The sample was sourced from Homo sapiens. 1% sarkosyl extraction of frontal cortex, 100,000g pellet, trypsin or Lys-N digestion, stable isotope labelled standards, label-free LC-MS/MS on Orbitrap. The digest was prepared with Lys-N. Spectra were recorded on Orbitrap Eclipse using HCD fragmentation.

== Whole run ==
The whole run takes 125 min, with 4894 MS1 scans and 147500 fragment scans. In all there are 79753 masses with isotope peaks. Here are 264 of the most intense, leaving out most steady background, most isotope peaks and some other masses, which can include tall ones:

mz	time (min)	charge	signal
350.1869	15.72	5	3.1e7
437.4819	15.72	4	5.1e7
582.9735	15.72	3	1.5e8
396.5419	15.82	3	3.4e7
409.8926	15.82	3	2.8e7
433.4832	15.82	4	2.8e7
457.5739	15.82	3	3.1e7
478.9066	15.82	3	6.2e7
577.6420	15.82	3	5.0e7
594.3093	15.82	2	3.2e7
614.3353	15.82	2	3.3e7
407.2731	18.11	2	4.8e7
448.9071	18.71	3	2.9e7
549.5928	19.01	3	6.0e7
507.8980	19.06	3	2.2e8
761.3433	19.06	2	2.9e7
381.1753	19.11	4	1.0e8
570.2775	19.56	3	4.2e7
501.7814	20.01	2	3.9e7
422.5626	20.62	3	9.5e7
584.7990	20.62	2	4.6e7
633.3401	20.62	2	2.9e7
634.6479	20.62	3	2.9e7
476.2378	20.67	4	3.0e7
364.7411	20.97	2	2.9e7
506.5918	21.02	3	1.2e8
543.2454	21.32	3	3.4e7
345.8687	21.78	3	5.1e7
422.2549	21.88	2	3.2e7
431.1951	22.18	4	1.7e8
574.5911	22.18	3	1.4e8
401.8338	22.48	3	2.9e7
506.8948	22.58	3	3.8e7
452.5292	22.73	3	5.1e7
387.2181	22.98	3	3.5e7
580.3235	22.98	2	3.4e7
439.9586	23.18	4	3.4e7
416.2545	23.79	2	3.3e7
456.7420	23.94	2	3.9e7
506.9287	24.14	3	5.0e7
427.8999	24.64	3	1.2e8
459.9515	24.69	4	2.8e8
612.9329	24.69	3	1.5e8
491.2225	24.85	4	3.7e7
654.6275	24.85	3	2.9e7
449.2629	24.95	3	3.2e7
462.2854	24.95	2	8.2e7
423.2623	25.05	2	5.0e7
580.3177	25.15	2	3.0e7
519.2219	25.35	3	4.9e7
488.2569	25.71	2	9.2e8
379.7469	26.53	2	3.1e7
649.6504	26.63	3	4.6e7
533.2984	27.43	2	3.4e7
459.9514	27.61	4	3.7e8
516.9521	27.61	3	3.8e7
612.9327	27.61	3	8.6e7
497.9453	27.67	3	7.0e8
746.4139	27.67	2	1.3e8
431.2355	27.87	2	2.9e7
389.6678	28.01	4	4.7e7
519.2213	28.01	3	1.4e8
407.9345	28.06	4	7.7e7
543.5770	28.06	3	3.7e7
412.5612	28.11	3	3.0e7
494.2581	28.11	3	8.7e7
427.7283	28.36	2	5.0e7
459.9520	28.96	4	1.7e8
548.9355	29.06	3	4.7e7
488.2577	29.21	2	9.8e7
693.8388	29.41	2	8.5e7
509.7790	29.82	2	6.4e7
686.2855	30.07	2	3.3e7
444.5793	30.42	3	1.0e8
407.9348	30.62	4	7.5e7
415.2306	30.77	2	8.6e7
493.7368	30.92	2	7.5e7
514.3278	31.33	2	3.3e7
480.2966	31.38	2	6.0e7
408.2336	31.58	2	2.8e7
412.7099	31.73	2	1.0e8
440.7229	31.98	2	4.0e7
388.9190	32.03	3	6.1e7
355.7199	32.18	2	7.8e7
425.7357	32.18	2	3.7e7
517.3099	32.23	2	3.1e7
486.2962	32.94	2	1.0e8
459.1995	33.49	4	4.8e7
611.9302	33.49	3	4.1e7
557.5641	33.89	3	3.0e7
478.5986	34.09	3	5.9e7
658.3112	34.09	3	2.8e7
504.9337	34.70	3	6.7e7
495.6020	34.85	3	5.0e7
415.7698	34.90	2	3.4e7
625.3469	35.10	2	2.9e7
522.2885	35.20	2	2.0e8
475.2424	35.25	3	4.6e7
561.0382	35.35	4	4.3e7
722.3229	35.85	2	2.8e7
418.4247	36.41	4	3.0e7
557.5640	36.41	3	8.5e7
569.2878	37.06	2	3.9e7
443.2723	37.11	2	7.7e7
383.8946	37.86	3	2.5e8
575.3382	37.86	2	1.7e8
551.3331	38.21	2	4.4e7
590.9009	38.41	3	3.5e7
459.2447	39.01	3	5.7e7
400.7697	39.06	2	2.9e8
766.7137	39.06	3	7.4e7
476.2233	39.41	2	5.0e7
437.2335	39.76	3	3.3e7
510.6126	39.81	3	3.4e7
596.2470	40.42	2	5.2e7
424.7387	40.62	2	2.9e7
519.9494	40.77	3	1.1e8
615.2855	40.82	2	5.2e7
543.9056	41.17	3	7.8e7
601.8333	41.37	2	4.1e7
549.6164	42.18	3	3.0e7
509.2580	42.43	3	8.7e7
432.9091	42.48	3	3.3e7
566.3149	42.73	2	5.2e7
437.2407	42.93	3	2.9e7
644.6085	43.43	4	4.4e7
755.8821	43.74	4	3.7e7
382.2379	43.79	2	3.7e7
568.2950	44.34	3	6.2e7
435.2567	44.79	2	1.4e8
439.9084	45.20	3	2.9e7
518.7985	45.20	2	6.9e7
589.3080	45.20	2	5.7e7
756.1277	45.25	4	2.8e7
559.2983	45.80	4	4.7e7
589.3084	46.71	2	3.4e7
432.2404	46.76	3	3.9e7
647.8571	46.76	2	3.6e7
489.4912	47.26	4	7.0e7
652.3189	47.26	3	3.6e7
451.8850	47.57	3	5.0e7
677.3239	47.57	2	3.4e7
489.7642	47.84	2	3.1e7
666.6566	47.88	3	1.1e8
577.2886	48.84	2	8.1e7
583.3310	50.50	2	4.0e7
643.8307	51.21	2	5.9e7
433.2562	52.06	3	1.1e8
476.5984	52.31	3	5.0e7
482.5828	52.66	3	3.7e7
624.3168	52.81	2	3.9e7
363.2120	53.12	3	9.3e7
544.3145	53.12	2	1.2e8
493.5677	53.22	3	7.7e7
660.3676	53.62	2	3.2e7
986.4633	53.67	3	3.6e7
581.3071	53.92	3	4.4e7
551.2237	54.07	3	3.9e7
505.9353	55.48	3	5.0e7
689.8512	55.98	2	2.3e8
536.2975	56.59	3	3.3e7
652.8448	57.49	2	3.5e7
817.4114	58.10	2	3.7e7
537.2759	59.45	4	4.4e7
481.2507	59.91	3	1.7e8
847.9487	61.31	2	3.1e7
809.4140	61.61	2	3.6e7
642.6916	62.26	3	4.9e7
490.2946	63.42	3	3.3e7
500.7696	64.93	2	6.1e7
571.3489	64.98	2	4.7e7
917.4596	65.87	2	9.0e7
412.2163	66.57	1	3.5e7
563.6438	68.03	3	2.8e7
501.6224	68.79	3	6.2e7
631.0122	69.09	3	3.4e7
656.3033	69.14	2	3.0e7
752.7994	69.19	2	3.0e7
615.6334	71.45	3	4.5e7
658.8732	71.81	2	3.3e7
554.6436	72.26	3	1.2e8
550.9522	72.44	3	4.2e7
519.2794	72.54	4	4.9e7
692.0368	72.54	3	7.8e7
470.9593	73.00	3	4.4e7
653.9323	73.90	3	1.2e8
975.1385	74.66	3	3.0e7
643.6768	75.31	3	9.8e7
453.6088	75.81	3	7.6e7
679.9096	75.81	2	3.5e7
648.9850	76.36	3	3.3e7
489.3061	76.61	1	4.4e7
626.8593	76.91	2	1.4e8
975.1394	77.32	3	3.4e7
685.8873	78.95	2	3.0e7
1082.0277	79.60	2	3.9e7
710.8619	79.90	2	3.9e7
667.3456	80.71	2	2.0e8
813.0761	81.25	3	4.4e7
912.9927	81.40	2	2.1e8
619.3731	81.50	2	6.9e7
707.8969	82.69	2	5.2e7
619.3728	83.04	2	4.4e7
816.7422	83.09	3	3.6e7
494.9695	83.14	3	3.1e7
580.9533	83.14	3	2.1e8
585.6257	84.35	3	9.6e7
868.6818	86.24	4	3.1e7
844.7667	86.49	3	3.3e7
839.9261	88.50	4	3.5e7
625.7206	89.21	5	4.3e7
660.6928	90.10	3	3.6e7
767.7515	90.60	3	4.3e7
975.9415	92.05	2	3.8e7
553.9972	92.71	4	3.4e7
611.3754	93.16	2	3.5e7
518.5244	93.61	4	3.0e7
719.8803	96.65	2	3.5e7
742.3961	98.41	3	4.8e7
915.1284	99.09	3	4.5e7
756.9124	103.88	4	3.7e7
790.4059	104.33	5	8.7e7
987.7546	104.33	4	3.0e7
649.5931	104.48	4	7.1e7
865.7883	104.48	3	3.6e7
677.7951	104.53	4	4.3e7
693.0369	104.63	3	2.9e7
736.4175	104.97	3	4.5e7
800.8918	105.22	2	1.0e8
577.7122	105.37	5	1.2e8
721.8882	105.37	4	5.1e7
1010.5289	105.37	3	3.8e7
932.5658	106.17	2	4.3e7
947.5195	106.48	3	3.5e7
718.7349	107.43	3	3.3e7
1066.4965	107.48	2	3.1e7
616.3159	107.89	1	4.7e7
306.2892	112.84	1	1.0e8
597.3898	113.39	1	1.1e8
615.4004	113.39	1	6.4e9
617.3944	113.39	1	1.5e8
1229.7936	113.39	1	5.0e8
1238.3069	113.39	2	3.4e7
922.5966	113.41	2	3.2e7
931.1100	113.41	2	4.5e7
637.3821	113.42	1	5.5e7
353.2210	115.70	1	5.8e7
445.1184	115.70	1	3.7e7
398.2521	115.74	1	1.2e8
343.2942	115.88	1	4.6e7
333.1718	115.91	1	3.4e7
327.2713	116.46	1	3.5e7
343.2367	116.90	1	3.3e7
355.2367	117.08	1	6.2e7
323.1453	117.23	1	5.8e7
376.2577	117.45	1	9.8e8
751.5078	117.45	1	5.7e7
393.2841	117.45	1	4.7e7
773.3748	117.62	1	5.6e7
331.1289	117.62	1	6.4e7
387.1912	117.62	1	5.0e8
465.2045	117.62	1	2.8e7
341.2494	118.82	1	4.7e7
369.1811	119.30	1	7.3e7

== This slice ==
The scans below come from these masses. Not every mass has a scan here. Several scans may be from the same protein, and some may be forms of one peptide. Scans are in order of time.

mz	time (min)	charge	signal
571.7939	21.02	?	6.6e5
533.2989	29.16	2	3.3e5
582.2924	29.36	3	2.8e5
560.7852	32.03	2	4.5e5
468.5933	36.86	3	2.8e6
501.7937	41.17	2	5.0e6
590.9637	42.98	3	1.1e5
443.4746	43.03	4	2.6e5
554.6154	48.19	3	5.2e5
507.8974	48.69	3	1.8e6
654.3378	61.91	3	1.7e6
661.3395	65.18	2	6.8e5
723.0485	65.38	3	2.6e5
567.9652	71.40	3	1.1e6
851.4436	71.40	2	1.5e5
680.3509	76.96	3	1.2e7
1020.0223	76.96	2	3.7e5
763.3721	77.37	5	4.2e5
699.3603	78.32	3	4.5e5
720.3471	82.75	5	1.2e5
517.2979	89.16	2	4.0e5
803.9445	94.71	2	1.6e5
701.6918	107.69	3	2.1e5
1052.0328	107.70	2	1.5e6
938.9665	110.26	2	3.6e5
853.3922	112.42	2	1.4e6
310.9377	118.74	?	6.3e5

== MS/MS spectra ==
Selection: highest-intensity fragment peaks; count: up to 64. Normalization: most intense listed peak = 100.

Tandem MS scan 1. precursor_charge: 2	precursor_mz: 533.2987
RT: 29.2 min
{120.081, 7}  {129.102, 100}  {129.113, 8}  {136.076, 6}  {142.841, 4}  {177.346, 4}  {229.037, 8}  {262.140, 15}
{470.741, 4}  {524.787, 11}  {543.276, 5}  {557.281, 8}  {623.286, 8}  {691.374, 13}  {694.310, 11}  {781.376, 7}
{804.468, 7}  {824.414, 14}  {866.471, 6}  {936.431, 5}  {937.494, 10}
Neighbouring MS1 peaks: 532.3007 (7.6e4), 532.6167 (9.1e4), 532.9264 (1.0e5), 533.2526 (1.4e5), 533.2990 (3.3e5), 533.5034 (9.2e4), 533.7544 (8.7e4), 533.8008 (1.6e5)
Ion assignments: 136.076: imm(Y) | 262.140: y2 | 524.787: precursor-NH3++ | 691.374: b6 | 804.468: b7 | 866.471: y7 | 937.494: y8
ID: KAYNTLIKD - 98%
From: Carnitine O-acetyltransferase (CRAT, P43155)

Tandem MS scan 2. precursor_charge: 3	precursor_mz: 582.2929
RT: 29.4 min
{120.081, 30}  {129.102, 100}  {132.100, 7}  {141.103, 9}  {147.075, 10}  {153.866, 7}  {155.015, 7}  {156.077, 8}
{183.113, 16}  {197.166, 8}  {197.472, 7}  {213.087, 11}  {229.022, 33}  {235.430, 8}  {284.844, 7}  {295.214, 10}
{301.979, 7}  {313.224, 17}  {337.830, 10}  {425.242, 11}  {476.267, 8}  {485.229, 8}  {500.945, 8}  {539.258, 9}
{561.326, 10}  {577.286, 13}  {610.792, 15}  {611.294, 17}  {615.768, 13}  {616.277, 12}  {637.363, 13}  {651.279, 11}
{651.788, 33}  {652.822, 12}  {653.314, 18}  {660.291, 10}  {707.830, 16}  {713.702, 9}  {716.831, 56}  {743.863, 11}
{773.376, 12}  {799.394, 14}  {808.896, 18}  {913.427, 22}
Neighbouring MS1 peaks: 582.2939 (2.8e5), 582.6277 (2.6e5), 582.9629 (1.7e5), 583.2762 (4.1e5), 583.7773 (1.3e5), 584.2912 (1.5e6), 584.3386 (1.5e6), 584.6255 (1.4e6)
Ion assignments: 132.100: y1 | 183.113: b2-NH3 | 295.214: b3-H2O | 313.224: b3 | 561.326: y5 | 610.792: y11++ | 611.294: y11++ 13C | 707.830: y13-H2O++ | 716.831: y13++ | 773.376: y14++ | 808.896: y15++ | 913.427: b9
ID: KALPDSGEDRDTKEAL - 90%
From: Striatin (STRN, O43815)

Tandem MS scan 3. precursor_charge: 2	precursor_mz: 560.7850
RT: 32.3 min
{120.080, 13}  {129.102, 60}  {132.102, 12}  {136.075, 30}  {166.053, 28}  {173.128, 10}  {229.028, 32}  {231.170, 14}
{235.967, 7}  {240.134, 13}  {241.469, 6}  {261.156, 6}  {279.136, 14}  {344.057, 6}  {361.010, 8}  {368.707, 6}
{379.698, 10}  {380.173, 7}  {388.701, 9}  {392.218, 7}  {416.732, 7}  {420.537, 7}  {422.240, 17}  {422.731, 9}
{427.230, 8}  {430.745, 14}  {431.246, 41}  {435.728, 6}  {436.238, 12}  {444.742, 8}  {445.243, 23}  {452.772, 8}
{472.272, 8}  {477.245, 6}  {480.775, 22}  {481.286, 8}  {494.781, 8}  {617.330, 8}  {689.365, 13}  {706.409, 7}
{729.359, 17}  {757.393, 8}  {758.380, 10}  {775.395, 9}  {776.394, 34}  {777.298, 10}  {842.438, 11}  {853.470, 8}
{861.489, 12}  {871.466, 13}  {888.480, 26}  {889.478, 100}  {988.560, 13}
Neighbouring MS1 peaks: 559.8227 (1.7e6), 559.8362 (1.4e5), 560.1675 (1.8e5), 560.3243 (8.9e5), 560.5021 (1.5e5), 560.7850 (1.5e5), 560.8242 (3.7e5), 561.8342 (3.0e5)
Ion assignments: 166.053: y1 | 240.134: b2-H2O | 279.136: y2 | 392.218: y3 | 729.359: b7 | 842.438: b8
ID: KETNNAAIIM(ox) - 90%
From: Glia maturation factor beta (GMFB, P60983)

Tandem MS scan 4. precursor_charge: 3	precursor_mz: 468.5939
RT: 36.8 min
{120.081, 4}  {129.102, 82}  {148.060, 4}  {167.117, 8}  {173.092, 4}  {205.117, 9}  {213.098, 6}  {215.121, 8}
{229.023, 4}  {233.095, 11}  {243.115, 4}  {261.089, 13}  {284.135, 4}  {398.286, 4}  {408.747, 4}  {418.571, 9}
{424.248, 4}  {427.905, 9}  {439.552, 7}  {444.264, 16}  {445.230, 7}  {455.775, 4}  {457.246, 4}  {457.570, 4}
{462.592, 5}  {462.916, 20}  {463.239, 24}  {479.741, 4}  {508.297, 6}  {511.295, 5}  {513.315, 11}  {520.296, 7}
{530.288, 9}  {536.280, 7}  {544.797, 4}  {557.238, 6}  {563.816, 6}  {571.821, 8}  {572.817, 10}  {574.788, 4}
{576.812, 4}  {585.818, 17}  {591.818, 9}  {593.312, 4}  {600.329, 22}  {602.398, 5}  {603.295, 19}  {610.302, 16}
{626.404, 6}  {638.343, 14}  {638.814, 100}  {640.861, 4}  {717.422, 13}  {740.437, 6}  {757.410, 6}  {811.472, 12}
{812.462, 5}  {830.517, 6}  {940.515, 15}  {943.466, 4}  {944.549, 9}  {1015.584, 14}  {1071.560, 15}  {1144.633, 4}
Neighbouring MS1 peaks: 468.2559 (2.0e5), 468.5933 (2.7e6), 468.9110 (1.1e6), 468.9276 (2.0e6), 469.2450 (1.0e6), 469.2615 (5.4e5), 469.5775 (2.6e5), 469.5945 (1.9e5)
Ion assignments: 205.117: y2 | 243.115: b2-NH3 | 398.286: int RIK | 462.592: precursor-H2O+++ | 462.916: precursor-NH3+++ | 479.741: b8++ | 508.297: y9++ | 513.315: int DRIK | 536.280: b9++ | 557.238: b5-NH3 | 563.816: y10-H2O++ | 572.817: y10++ | 591.818: b10-NH3++ | 600.329: b10++ | 602.398: y5 | 638.343: y11++ | 640.861: b11-H2O++ | 717.422: y6 | 830.517: y7 | 944.549: y8 | 1015.584: y9 | 1071.560: b9 | 1144.633: y10
ID: KMEANIDRIKVS - 99%
From: Guanine nucleotide-binding protein G(I)/G(S)/G(O) subunit gamma-2 (GNG2, P59768)

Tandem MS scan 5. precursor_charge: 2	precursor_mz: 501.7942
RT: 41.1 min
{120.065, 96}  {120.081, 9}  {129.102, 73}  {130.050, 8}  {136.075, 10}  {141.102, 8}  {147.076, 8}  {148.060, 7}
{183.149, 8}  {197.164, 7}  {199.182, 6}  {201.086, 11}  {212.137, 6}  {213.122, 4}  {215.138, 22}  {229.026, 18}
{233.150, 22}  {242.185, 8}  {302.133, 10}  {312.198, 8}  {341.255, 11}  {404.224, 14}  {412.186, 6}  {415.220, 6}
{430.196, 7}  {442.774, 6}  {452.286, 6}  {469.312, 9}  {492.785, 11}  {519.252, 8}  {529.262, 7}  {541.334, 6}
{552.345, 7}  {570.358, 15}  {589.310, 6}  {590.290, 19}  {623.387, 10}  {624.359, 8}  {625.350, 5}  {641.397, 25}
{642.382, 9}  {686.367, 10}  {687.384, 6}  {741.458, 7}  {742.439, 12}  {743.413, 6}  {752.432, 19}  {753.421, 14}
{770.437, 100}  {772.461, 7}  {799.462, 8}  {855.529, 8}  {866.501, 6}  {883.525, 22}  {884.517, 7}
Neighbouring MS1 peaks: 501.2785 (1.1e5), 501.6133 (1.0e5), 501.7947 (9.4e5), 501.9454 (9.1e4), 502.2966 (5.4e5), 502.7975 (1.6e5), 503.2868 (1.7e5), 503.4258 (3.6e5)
Ion assignments: 120.065: y1 | 201.086: int AE | 215.138: y2-H2O | 233.150: y2 | 242.185: b2 | 302.133: int TAE | 312.198: b6-H2O++ | 341.255: b3 | 415.220: y4-H2O | 452.286: b4-NH3 | 469.312: b4 | 492.785: precursor-H2O++ | 552.345: b5-H2O | 570.358: b5 | 623.387: b6-H2O | 641.397: b6 | 742.439: a7 | 752.432: b7-H2O | 770.437: b7 | 855.529: a8 | 866.501: b8-NH3 | 883.525: b8
ID: KLVQTAELT - 99%
From: Glia maturation factor beta (GMFB, P60983)

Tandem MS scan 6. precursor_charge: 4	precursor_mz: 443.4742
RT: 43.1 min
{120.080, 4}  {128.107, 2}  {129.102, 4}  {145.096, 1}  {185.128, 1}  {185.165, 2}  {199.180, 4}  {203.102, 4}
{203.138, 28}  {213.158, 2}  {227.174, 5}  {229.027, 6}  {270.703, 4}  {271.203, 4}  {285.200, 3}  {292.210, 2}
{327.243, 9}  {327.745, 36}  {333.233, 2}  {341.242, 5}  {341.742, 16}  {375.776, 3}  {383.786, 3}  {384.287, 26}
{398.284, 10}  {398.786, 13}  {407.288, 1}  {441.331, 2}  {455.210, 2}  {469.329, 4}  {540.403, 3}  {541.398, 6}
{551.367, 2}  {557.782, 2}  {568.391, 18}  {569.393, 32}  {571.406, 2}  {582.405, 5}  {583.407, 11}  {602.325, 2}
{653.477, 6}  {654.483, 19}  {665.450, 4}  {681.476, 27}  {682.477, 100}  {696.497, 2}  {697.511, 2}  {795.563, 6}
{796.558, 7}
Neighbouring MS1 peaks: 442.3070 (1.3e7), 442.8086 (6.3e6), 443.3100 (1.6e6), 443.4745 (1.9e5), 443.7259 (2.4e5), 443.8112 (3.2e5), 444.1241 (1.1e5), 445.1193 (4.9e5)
Ion assignments: none
ID: not identified

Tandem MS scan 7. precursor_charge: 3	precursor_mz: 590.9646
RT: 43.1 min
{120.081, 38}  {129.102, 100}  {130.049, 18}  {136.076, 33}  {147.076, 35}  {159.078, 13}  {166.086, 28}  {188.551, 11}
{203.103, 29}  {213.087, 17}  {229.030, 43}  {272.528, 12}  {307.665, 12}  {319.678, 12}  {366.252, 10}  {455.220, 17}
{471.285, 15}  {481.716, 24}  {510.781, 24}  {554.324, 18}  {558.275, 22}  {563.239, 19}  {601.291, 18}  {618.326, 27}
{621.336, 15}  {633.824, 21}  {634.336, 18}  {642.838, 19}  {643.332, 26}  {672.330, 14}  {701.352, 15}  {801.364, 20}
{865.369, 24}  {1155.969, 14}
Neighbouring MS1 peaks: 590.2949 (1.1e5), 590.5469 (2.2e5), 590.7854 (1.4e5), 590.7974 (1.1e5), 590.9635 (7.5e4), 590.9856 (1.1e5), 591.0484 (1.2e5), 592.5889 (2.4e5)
Ion assignments: 120.081: imm(F) | 129.102: b2++ | 203.103: y2 | 455.220: y8++ | 558.275: y5 | 633.824: b11-H2O++ | 634.336: b11-NH3++ | 642.838: b11++
ID: KKFEESIHDVAFHPS - 90%
From: Striatin (STRN, O43815)

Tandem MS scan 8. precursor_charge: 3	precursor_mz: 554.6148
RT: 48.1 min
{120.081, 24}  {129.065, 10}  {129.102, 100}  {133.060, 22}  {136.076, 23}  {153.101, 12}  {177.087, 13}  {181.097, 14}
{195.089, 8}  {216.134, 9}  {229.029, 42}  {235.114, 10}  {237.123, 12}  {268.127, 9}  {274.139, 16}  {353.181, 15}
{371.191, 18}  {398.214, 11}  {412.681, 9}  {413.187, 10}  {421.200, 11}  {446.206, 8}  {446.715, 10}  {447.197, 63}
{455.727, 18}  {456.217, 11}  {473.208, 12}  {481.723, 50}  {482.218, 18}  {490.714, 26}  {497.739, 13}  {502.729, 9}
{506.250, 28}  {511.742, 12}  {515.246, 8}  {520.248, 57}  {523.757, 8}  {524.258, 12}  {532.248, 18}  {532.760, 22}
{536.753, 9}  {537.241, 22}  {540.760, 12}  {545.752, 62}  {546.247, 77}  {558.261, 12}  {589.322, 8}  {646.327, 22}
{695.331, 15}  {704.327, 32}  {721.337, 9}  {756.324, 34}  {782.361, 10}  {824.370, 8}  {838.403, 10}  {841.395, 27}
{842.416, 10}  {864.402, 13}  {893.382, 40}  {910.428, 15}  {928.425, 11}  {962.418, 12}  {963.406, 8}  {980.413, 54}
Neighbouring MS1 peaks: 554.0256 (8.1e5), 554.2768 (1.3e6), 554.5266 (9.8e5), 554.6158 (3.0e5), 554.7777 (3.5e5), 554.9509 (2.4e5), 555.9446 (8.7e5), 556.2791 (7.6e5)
Ion assignments: 120.081: imm(F) | 177.087: y2 | 274.139: y3 | 353.181: y4-H2O | 371.191: y4 | 646.327: b12++
ID: KLKGEATVSFDDPPSA - 60% or none of these - 40%
From: RNA-binding protein FUS (FUS, P35637), if the peptide is right

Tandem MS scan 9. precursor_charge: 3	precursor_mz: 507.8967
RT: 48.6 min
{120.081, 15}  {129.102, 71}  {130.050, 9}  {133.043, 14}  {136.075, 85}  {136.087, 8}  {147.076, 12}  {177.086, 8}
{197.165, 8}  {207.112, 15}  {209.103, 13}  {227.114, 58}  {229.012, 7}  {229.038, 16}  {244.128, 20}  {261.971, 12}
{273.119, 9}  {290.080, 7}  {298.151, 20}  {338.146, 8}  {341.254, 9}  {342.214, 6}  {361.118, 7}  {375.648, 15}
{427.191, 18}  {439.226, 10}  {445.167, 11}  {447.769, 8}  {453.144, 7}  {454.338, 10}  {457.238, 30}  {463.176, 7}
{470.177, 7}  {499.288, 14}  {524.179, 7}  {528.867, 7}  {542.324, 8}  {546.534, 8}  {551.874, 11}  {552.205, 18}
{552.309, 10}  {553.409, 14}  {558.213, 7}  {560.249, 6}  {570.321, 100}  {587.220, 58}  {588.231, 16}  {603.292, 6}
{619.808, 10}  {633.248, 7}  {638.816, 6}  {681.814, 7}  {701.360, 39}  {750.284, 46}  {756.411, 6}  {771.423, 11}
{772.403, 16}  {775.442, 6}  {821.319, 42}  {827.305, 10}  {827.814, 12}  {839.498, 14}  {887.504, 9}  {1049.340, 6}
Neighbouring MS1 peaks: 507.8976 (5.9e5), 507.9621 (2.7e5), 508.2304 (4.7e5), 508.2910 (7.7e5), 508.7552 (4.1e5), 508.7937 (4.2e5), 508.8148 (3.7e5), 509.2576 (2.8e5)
Ion assignments: 133.043: imm(C(cam)) | 136.075: imm(Y) | 209.103: y2-H2O | 227.114: y2 | 290.080: int C(cam)E | 298.151: y3 | 338.146: int EAH | 342.214: b4 | 361.118: int C(cam)EA | 375.648: y6++ | 427.191: y4 | 439.226: b5-H2O | 453.144: int YC(cam)E | 457.238: b5 | 524.179: int AYC(cam)E | 542.324: a6 | 552.309: b6-H2O | 570.321: b6 | 587.220: y5 | 701.360: b7 | 750.284: y6 | 772.403: b8 | 821.319: y7
ID: KAAADLMAYC(cam)EAHA - 99%
From: Guanine nucleotide-binding protein G(I)/G(S)/G(O) subunit gamma-2 (GNG2, P59768)
Likely also present: KLVLVGDGGTG, 2+, precursor 508.29. Ions: 177.086: y2 | 341.254: b3 | 454.338: b4 | 463.176: y6 | 839.498: b9

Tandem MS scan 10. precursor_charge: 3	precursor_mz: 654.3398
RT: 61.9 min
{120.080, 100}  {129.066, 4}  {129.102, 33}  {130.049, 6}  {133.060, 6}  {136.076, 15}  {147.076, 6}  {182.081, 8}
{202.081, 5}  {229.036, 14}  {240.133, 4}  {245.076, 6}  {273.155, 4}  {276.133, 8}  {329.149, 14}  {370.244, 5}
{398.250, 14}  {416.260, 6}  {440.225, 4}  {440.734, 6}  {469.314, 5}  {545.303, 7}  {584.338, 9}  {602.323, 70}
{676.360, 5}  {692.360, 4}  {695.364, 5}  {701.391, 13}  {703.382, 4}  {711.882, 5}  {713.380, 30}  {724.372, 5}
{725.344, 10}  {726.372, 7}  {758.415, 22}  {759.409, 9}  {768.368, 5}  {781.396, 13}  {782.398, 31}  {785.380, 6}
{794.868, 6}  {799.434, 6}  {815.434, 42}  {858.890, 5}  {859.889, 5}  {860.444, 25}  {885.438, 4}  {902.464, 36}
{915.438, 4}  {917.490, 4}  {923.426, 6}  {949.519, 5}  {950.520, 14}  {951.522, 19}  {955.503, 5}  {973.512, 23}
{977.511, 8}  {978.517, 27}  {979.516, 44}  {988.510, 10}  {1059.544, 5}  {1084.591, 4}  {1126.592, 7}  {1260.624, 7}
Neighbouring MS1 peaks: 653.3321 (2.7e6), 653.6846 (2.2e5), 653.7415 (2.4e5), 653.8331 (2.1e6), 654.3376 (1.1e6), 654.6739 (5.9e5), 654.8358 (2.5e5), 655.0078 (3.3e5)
Ion assignments: 120.080: b2-H2O++ | 129.066: y1-H2O | 130.049: y1-NH3 | 147.076: y1 | 202.081: int SGG | 240.133: b2-NH3 | 245.076: int DE | 273.155: y4++ | 276.133: int FQ | 370.244: b3 | 398.250: y3-H2O | 416.260: y3 | 469.314: b4 | 545.303: y4 | 584.338: b5 | 602.323: y5 | 695.364: b6-H2O | 701.391: y6 | 713.380: b6 | 758.415: y7 | 815.434: y8 | 860.444: b7 | 885.438: y9-NH3 | 902.464: y9 | 973.512: y10 | 988.510: b8 | 1059.544: b9 | 1260.624: b12
ID: KQLVDEFQASGGVGERLQ - 99%
From: Carnitine O-acetyltransferase (CRAT, P43155)

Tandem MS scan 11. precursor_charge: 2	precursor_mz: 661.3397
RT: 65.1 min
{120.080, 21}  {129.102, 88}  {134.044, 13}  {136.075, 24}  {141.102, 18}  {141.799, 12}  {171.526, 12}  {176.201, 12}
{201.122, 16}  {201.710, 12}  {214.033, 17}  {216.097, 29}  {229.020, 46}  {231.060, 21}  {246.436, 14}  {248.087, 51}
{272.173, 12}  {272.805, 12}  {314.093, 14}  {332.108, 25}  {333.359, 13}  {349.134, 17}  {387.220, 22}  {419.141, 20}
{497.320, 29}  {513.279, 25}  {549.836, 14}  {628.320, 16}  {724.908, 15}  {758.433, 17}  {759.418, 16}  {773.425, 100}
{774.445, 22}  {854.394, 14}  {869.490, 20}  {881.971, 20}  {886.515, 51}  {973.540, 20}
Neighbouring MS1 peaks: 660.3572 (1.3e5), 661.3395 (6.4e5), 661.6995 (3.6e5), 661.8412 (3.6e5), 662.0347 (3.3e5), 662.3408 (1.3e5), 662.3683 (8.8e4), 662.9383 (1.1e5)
Ion assignments: 120.080: imm(F) | 134.044: y1 | 201.122: int LS | 216.097: int TN | 231.060: y2-NH3 | 248.087: y2 | 332.108: y3-NH3 | 349.134: y3 | 387.220: b7++ | 419.141: y4-NH3 | 513.279: b5 | 773.425: b7 | 869.490: b8-NH3 | 886.515: b8 | 973.540: b9
ID: KNAAQFLLSTND - 99%
From: Serine/threonine-protein phosphatase 2A 55 kDa regulatory subunit B alpha isoform (PPP2R2A, P63151)

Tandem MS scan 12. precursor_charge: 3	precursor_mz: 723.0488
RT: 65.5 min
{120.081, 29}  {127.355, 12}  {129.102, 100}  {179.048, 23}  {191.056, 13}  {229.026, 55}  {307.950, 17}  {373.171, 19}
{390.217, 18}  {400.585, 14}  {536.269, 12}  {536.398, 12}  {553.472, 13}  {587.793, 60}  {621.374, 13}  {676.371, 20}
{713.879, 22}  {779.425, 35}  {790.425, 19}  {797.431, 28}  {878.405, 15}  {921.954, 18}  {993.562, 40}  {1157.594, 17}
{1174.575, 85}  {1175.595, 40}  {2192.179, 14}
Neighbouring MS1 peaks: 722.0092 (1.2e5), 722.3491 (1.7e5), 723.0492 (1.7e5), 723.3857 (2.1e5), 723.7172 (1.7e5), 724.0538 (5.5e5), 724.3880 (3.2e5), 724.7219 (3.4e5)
Ion assignments: 120.081: imm(F) | 129.102: y1-H2O | 373.171: b3 | 390.217: b7-H2O++ | 587.793: y10++ | 676.371: y5 | 779.425: b7-H2O | 790.425: y6 | 797.431: b7 | 993.562: b9 | 1174.575: y10
ID: KEDPLLTPVPASENPFREK - 90%
From: Guanine nucleotide-binding protein G(I)/G(S)/G(O) subunit gamma-2 (GNG2, P59768)

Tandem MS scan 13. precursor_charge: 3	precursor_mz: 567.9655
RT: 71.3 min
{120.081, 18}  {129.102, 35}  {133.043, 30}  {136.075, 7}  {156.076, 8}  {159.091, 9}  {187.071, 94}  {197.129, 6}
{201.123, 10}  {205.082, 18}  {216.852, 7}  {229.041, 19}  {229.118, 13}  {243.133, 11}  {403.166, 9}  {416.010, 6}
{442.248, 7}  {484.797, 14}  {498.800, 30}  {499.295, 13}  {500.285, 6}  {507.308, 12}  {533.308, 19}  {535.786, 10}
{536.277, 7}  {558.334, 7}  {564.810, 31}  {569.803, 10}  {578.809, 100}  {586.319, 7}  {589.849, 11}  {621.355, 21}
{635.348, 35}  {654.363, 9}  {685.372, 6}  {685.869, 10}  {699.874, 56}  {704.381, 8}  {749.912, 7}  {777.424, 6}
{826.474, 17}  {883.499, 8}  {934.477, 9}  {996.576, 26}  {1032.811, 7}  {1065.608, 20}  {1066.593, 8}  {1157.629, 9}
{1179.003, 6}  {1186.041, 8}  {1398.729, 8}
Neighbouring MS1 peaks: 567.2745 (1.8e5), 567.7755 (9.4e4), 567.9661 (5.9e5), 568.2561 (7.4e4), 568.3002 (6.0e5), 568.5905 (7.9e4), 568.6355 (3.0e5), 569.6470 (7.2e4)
Ion assignments: 133.043: imm(C(cam)) | 187.071: y2-H2O | 201.123: int EV-CO | 205.082: y2 | 229.118: int EV | 243.133: int EI | 403.166: int C(cam)LE | 442.248: b8++ | 498.800: b9++ | 569.803: b10-H2O++ | 578.809: b10++ | 635.348: b11++ | 699.874: b12++ | 826.474: b7 | 883.499: b8 | 996.576: b9 | 1398.729: b12
ID: KIREIADGLC(cam)LEVEG - 99%
From: Translationally-controlled tumor protein (TPT1, P13693)

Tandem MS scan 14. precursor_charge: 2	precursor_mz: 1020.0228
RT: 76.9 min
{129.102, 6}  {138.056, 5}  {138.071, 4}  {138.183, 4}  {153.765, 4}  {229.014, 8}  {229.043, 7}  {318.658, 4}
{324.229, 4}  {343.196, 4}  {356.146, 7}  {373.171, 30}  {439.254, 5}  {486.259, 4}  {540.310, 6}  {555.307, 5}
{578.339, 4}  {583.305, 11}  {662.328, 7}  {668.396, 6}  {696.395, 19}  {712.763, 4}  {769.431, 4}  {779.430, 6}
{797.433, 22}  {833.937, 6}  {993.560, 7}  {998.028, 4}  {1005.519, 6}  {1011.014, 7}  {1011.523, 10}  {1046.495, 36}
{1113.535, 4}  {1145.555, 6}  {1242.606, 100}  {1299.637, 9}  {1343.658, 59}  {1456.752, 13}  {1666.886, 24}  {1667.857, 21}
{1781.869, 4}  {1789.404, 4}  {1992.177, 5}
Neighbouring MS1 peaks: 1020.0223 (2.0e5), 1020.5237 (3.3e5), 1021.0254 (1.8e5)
Compared with scan 12, the neutral mass is about 128.09 Da lighter. Shared peaks include that scan's b3, b7 and b9. Moved by the same mass: scan 12's y6 to 662.328 (y5 here), y10 to 1046.495 (y9 here).
Ion assignments: 324.229: int PLL | 356.146: b3-NH3 | 373.171: b3 | 439.254: int DPLL | 583.305: b5 | 662.328: y5 | 668.396: a6 | 696.395: b6 | 779.430: b7-H2O | 797.433: b7 | 833.937: y15++ | 993.560: b9 | 1011.014: precursor-H2O++ | 1011.523: precursor-NH3++ | 1046.495: y9 | 1145.555: y10 | 1242.606: y11 | 1343.658: y12 | 1456.752: y13 | 1666.886: y15
ID: KEDPLLTPVPASENPFRE - 90%
From: Guanine nucleotide-binding protein G(I)/G(S)/G(O) subunit gamma-2 (GNG2, P59768)

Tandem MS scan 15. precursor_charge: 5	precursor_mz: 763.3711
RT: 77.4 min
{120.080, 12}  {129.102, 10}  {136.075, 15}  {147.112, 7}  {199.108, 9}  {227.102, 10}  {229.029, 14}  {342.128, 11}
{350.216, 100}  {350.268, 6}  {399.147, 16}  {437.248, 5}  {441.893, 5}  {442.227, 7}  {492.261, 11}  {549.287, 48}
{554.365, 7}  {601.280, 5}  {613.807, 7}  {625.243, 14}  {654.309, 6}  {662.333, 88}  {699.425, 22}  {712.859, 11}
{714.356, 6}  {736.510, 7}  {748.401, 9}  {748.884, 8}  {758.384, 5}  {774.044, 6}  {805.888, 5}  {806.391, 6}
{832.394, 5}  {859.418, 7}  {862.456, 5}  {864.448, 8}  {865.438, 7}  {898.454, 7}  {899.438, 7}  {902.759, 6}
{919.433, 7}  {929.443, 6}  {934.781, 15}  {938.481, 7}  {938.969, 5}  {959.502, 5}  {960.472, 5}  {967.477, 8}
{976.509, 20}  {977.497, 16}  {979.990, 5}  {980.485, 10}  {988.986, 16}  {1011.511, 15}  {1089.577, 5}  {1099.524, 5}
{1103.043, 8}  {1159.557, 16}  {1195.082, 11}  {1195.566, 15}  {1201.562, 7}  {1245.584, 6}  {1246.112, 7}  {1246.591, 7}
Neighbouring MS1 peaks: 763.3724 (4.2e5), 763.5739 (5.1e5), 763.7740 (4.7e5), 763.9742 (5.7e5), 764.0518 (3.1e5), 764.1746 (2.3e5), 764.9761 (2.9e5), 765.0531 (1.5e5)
Ion assignments: 120.080: imm(F) | 136.075: imm(Y) | 199.108: b2-NH3 | 227.102: int PE | 342.128: int PED | 350.216: y6++ | 441.893: y12+++ | 442.227: y12+++ 13C | 549.287: y10++ | 613.807: y11++ | 625.243: int PEPGED | 662.333: y12++ | 699.425: y6 | 712.859: y13++ | 805.888: y15++ | 806.391: y15++ 13C | 859.418: y23+++ | 864.448: b7 | 934.781: y25+++ | 979.990: b16-H2O++ | 980.485: b16-NH3++ | 988.986: b16++ | 1011.511: b8 | 1159.557: b19++ | 1195.082: b20++ | 1245.584: b21++
ID: KSKIEDYFPEFARYTTPEDATPEPGEDPRVTRA - 90%
From: Guanine nucleotide-binding protein G(s) subunit alpha isoforms short (GNAS, P63092)

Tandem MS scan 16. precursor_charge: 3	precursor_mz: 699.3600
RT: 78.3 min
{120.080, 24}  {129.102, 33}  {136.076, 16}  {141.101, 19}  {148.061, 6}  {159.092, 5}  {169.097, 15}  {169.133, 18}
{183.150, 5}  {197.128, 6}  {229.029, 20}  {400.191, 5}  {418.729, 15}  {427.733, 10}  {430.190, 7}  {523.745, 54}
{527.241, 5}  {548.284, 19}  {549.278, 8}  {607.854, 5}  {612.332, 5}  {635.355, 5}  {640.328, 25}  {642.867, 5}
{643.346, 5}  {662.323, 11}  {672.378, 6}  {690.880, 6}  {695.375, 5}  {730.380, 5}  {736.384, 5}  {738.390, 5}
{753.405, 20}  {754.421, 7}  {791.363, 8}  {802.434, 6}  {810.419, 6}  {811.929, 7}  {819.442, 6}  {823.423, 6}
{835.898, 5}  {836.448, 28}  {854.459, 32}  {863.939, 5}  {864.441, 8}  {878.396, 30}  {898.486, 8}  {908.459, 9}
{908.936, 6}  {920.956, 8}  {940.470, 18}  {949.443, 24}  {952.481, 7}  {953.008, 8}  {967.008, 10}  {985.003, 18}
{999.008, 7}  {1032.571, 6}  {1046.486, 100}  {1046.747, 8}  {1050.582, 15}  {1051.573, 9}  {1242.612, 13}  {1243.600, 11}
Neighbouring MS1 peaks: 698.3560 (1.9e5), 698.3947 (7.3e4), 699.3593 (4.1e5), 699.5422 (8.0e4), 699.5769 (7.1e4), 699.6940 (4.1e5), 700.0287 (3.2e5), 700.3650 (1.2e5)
Ion assignments: 120.080: imm(F) | 141.101: int PA-CO | 148.061: y1 | 169.097: int PA | 169.133: int PV-CO | 197.128: int PV | 418.729: b7-H2O++ | 427.733: b7++ | 430.190: b3 | 523.745: y9++ | 527.241: b4 | 548.284: y4 | 612.332: a5 | 640.328: b5 | 662.323: y5 | 736.384: b6-NH3 | 753.405: b6 | 791.363: y6 | 823.423: b15++ | 836.448: b7-H2O | 854.459: b7 | 878.396: y7 | 949.443: y8 | 1032.571: b9-H2O | 1046.486: y9 | 1050.582: b9 | 1242.612: y11
ID: KED(cam)PLLTPVPASENPFRE - 30% or KE(cam)DPLLTPVPASENPFRE - 30% or (cam)-KEDPLLTPVPASENPFRE - 5% or K(cam)EDPLLTPVPASENPFRE - 5% or none of these - 30%
From: Guanine nucleotide-binding protein G(I)/G(S)/G(O) subunit gamma-2 (GNG2, P59768), if the peptide is right

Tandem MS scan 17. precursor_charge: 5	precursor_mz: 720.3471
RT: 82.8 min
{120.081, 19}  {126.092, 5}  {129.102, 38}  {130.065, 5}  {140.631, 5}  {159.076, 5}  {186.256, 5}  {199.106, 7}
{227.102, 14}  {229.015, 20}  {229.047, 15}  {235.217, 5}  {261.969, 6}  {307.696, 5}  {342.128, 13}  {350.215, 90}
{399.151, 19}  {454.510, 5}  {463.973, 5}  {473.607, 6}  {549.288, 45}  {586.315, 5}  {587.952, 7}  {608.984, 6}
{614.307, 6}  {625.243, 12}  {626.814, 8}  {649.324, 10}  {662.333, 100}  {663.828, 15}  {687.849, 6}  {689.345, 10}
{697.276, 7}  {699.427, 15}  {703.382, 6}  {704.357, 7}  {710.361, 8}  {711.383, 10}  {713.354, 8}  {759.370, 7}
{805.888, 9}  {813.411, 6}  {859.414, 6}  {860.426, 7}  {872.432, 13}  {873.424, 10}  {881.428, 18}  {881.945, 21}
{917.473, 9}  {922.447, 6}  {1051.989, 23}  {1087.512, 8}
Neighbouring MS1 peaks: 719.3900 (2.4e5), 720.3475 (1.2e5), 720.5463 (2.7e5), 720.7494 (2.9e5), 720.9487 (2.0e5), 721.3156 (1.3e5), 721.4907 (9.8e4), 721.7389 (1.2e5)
Relative to scan 15, the neutral mass is about 215.12 Da lighter. The peaks in common include that scan's y6, y6++, y10++, y12++, y15++ and y23+++. Shifted by that mass, divided by the ion's charge: that scan's b7 to 649.324 (b5 here), b16++ to 881.428 (b14++ here), b19++ to 1051.989 (b17++ here), b20++ to 1087.512 (b18++ here).
Ion assignments: 120.081: imm(F) | 199.106: int TP | 227.102: int PE | 342.128: int PED | 350.215: y6++ | 399.151: int PGED | 549.288: y10++ | 587.952: b14+++ | 625.243: int PEPGED | 649.324: b5 | 662.333: y12++ | 699.427: y6 | 704.357: y13-NH3++ | 805.888: y15++ | 859.414: y23+++ | 872.432: b14-H2O++ | 881.428: b14++ | 1051.989: b17++ | 1087.512: b18++
ID: KIEDYFPEFARYTTPEDATPEPGEDPRVTRA - 90%
From: Guanine nucleotide-binding protein G(s) subunit alpha isoforms short (GNAS, P63092)

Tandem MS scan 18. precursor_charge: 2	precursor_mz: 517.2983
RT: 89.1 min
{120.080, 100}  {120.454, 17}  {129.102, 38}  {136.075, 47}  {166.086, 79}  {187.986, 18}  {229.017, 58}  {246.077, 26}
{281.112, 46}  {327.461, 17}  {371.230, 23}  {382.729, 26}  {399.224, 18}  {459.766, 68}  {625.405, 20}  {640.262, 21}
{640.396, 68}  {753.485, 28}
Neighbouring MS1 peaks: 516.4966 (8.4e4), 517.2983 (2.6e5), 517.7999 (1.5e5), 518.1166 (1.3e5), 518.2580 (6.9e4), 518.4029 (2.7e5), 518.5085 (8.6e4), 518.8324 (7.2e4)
Ion assignments: 120.080: imm(F) | 166.086: y1 | 281.112: y2 | 399.224: int IEGV | 640.396: b6 | 753.485: b7
ID: KLIEGVLDF - 85% or none of these - 15%
From: Carnitine O-acetyltransferase (CRAT, P43155)

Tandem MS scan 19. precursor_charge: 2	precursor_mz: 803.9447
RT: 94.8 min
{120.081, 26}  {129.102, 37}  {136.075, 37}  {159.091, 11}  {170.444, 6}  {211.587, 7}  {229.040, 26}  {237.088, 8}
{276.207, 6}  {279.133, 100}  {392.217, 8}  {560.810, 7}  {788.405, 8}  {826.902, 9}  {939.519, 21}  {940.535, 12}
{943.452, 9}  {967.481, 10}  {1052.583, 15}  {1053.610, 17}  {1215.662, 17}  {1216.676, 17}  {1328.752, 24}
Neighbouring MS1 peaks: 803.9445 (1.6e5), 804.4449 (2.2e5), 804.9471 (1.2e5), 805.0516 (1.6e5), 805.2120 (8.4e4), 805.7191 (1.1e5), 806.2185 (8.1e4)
Ion assignments: 136.075: imm(Y) | 279.133: y2 | 392.217: y3 | 939.519: b10 | 1215.662: b12 | 1328.752: b13
ID: KGPLASQISGLYLPY - 60% or none of these - 40%
From: 5'-nucleotidase (NT5E, P21589), if the peptide is right

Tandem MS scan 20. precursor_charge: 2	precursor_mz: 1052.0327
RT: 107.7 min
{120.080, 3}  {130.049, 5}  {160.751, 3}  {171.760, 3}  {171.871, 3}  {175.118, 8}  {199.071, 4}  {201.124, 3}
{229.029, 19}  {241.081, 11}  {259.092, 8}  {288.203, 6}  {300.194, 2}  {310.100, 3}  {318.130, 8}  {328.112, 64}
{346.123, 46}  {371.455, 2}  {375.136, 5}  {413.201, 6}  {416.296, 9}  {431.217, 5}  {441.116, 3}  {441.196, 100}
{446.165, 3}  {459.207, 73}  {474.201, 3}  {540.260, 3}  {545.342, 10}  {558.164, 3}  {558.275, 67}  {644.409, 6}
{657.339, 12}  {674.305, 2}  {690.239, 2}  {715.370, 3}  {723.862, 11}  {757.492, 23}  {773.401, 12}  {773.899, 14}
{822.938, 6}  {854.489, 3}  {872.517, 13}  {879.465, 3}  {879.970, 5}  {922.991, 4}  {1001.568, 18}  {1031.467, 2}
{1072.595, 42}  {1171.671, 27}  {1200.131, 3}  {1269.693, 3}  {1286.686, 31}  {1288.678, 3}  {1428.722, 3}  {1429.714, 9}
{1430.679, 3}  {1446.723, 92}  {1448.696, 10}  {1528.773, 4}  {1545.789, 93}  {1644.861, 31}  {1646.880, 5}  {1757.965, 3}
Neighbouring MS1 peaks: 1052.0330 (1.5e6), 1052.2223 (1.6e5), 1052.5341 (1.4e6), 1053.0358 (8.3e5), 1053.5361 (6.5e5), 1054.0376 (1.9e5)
Ion assignments: 130.049: b1 | 175.118: y1 | 201.124: int SL | 241.081: b2-H2O | 259.092: b2 | 288.203: y2 | 300.194: int SLV | 318.130: a3 | 328.112: b3-H2O | 346.123: b3 | 416.296: y3 | 441.196: b4-H2O | 459.207: b4 | 474.201: int VVC(cam)D | 540.260: b5-H2O | 545.342: y4 | 558.275: b5 | 644.409: y5 | 657.339: b6 | 723.862: y12++ | 757.492: y6 | 773.401: y13++ | 773.899: y13++ 13C | 822.938: y14++ | 872.517: y7 | 879.465: y15++ | 879.970: y15++ 13C | 922.991: y16++ | 1001.568: y8 | 1031.467: b9 | 1072.595: y9 | 1171.671: y10 | 1286.686: y11 | 1428.722: y12-H2O | 1446.723: y12 | 1528.773: y13-NH3 | 1545.789: y13 | 1644.861: y14
ID: (ac)-SESLVVC(cam)DVAEDLVEKLR - 99%
From: Glia maturation factor beta (GMFB, P60983)

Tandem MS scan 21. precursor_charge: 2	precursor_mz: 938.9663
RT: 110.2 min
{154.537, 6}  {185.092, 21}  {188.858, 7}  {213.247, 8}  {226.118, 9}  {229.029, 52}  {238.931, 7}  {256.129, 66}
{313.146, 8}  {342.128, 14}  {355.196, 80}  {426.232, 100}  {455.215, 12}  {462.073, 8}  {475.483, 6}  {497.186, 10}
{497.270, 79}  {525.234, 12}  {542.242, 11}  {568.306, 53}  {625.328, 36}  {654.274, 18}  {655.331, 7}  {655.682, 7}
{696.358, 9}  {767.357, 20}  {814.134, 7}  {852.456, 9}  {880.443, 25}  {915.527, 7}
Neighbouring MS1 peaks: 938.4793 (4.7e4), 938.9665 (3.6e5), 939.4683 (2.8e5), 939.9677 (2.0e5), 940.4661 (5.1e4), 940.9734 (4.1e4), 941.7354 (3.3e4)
Ion assignments: 185.092: b2 | 226.118: int PQ | 256.129: b3 | 342.128: int PDE | 355.196: b4 | 426.232: b5 | 455.215: int PDEL | 497.270: b6 | 568.306: b7 | 625.328: b8 | 654.274: int PQSPDE | 696.358: b9 | 880.443: y8-H2O
ID: (ac)-AAAVAAAGAGEPQSPDELLP - 90%
From: Mitochondrial import receptor subunit TOM22 homolog (TOMM22, Q9NS69)

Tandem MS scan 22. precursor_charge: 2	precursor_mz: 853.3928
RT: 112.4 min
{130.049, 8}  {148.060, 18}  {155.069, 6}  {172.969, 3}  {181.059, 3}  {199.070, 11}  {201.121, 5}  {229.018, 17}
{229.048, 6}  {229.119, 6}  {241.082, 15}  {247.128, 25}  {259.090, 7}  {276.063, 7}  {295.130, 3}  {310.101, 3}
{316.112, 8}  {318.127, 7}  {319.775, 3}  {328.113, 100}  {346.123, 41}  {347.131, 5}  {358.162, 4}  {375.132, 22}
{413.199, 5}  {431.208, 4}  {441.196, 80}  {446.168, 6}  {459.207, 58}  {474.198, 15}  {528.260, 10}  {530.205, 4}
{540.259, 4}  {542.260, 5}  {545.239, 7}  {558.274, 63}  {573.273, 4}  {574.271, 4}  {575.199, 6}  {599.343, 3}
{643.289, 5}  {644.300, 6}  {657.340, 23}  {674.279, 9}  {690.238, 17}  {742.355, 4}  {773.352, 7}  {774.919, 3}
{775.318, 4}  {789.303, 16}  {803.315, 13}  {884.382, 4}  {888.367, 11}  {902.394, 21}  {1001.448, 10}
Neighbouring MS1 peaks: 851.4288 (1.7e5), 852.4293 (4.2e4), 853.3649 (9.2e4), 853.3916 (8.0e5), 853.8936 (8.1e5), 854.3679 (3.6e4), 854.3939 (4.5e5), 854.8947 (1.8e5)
Relative to scan 20, this peptide measures about 397.28 Da lighter. The peaks in common include that scan's b1, b2, b3, b4, b5 and b6. Moved by the same mass: scan 20's y4 to 148.060 (y1 here), y5 to 247.128 (y2 here).
Ion assignments: 130.049: b1 | 148.060: y1 | 201.121: int SL | 229.119: y2-H2O | 241.082: b2-H2O | 247.128: y2 | 259.090: b2 | 276.063: int C(cam)D | 316.112: int AED | 318.127: a3 | 328.113: b3-H2O | 346.123: b3 | 375.132: int VC(cam)D | 441.196: b4-H2O | 446.168: int C(cam)DVA | 459.207: b4 | 474.198: int VVC(cam)D | 540.259: b5-H2O | 558.274: b5 | 657.340: b6
ID: (ac)-SESLVVC(cam)DVAEDLVE - 99%
From: Glia maturation factor beta (GMFB, P60983)

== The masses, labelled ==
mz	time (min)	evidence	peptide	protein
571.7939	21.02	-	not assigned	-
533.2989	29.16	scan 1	KAYNTLIKD	CRAT
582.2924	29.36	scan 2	KALPDSGEDRDTKEAL	STRN
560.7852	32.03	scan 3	KETNNAAIIM(ox)	GMFB
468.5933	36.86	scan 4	KMEANIDRIKVS	GNG2
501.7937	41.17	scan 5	KLVQTAELT	GMFB
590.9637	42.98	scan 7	KKFEESIHDVAFHPS	STRN
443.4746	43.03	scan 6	not assigned	-
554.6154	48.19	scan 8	KLKGEATVSFDDPPSA (uncertain)	FUS, if the peptide is right
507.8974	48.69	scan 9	KAAADLMAYC(cam)EAHA	GNG2
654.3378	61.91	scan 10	KQLVDEFQASGGVGERLQ	CRAT
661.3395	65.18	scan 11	KNAAQFLLSTND	PPP2R2A
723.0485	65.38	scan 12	KEDPLLTPVPASENPFREK	GNG2
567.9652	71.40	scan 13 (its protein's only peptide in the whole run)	KIREIADGLC(cam)LEVEG	TPT1 (rests on one peptide)
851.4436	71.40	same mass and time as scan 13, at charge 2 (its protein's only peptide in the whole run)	KIREIADGLC(cam)LEVEG	TPT1 (rests on one peptide)
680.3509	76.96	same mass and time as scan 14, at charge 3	KEDPLLTPVPASENPFRE	GNG2
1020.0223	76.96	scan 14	KEDPLLTPVPASENPFRE	GNG2
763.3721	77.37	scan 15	KSKIEDYFPEFARYTTPEDATPEPGEDPRVTRA	GNAS
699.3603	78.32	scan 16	KED(cam)PLLTPVPASENPFRE (only a guess)	GNG2, if the peptide is right
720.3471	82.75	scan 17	KIEDYFPEFARYTTPEDATPEPGEDPRVTRA	GNAS
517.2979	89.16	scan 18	KLIEGVLDF	CRAT
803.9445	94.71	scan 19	KGPLASQISGLYLPY (uncertain)	NT5E, if the peptide is right
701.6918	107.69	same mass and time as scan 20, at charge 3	(ac)-SESLVVC(cam)DVAEDLVEKLR	GMFB
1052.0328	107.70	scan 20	(ac)-SESLVVC(cam)DVAEDLVEKLR	GMFB
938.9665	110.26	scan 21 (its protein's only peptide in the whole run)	(ac)-AAAVAAAGAGEPQSPDELLP	TOMM22 (rests on one peptide)
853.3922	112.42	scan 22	(ac)-SESLVVC(cam)DVAEDLVE	GMFB
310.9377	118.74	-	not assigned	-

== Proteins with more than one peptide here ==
- Scans 1, 10 and 18: 3 peptides of Carnitine O-acetyltransferase (CRAT, P43155). These scans cover residues 67-84, 141-149 and 261-269 of its 626 residues.
- Scans 2 and 7: 2 peptides of Striatin (STRN, O43815). These scans cover residues 270-285 and 749-763 of its 780 residues.
- Scans 3, 5, 20 and 22: 4 peptides of Glia maturation factor beta (GMFB, P60983). These scans cover residues 2-19, 25-34 and 110-118 of its 142 residues.
- Scans 4, 9, 12 and 14: 4 peptides of Guanine nucleotide-binding protein G(I)/G(S)/G(O) subunit gamma-2 (GNG2, P59768). These scans cover residues 20-64 of its 71 residues. Scan 16 may belong here too.
- Scans 15 and 17: 2 peptides of Guanine nucleotide-binding protein G(s) subunit alpha isoforms short (GNAS, P63092). These scans cover residues 305-337 of its 394 residues.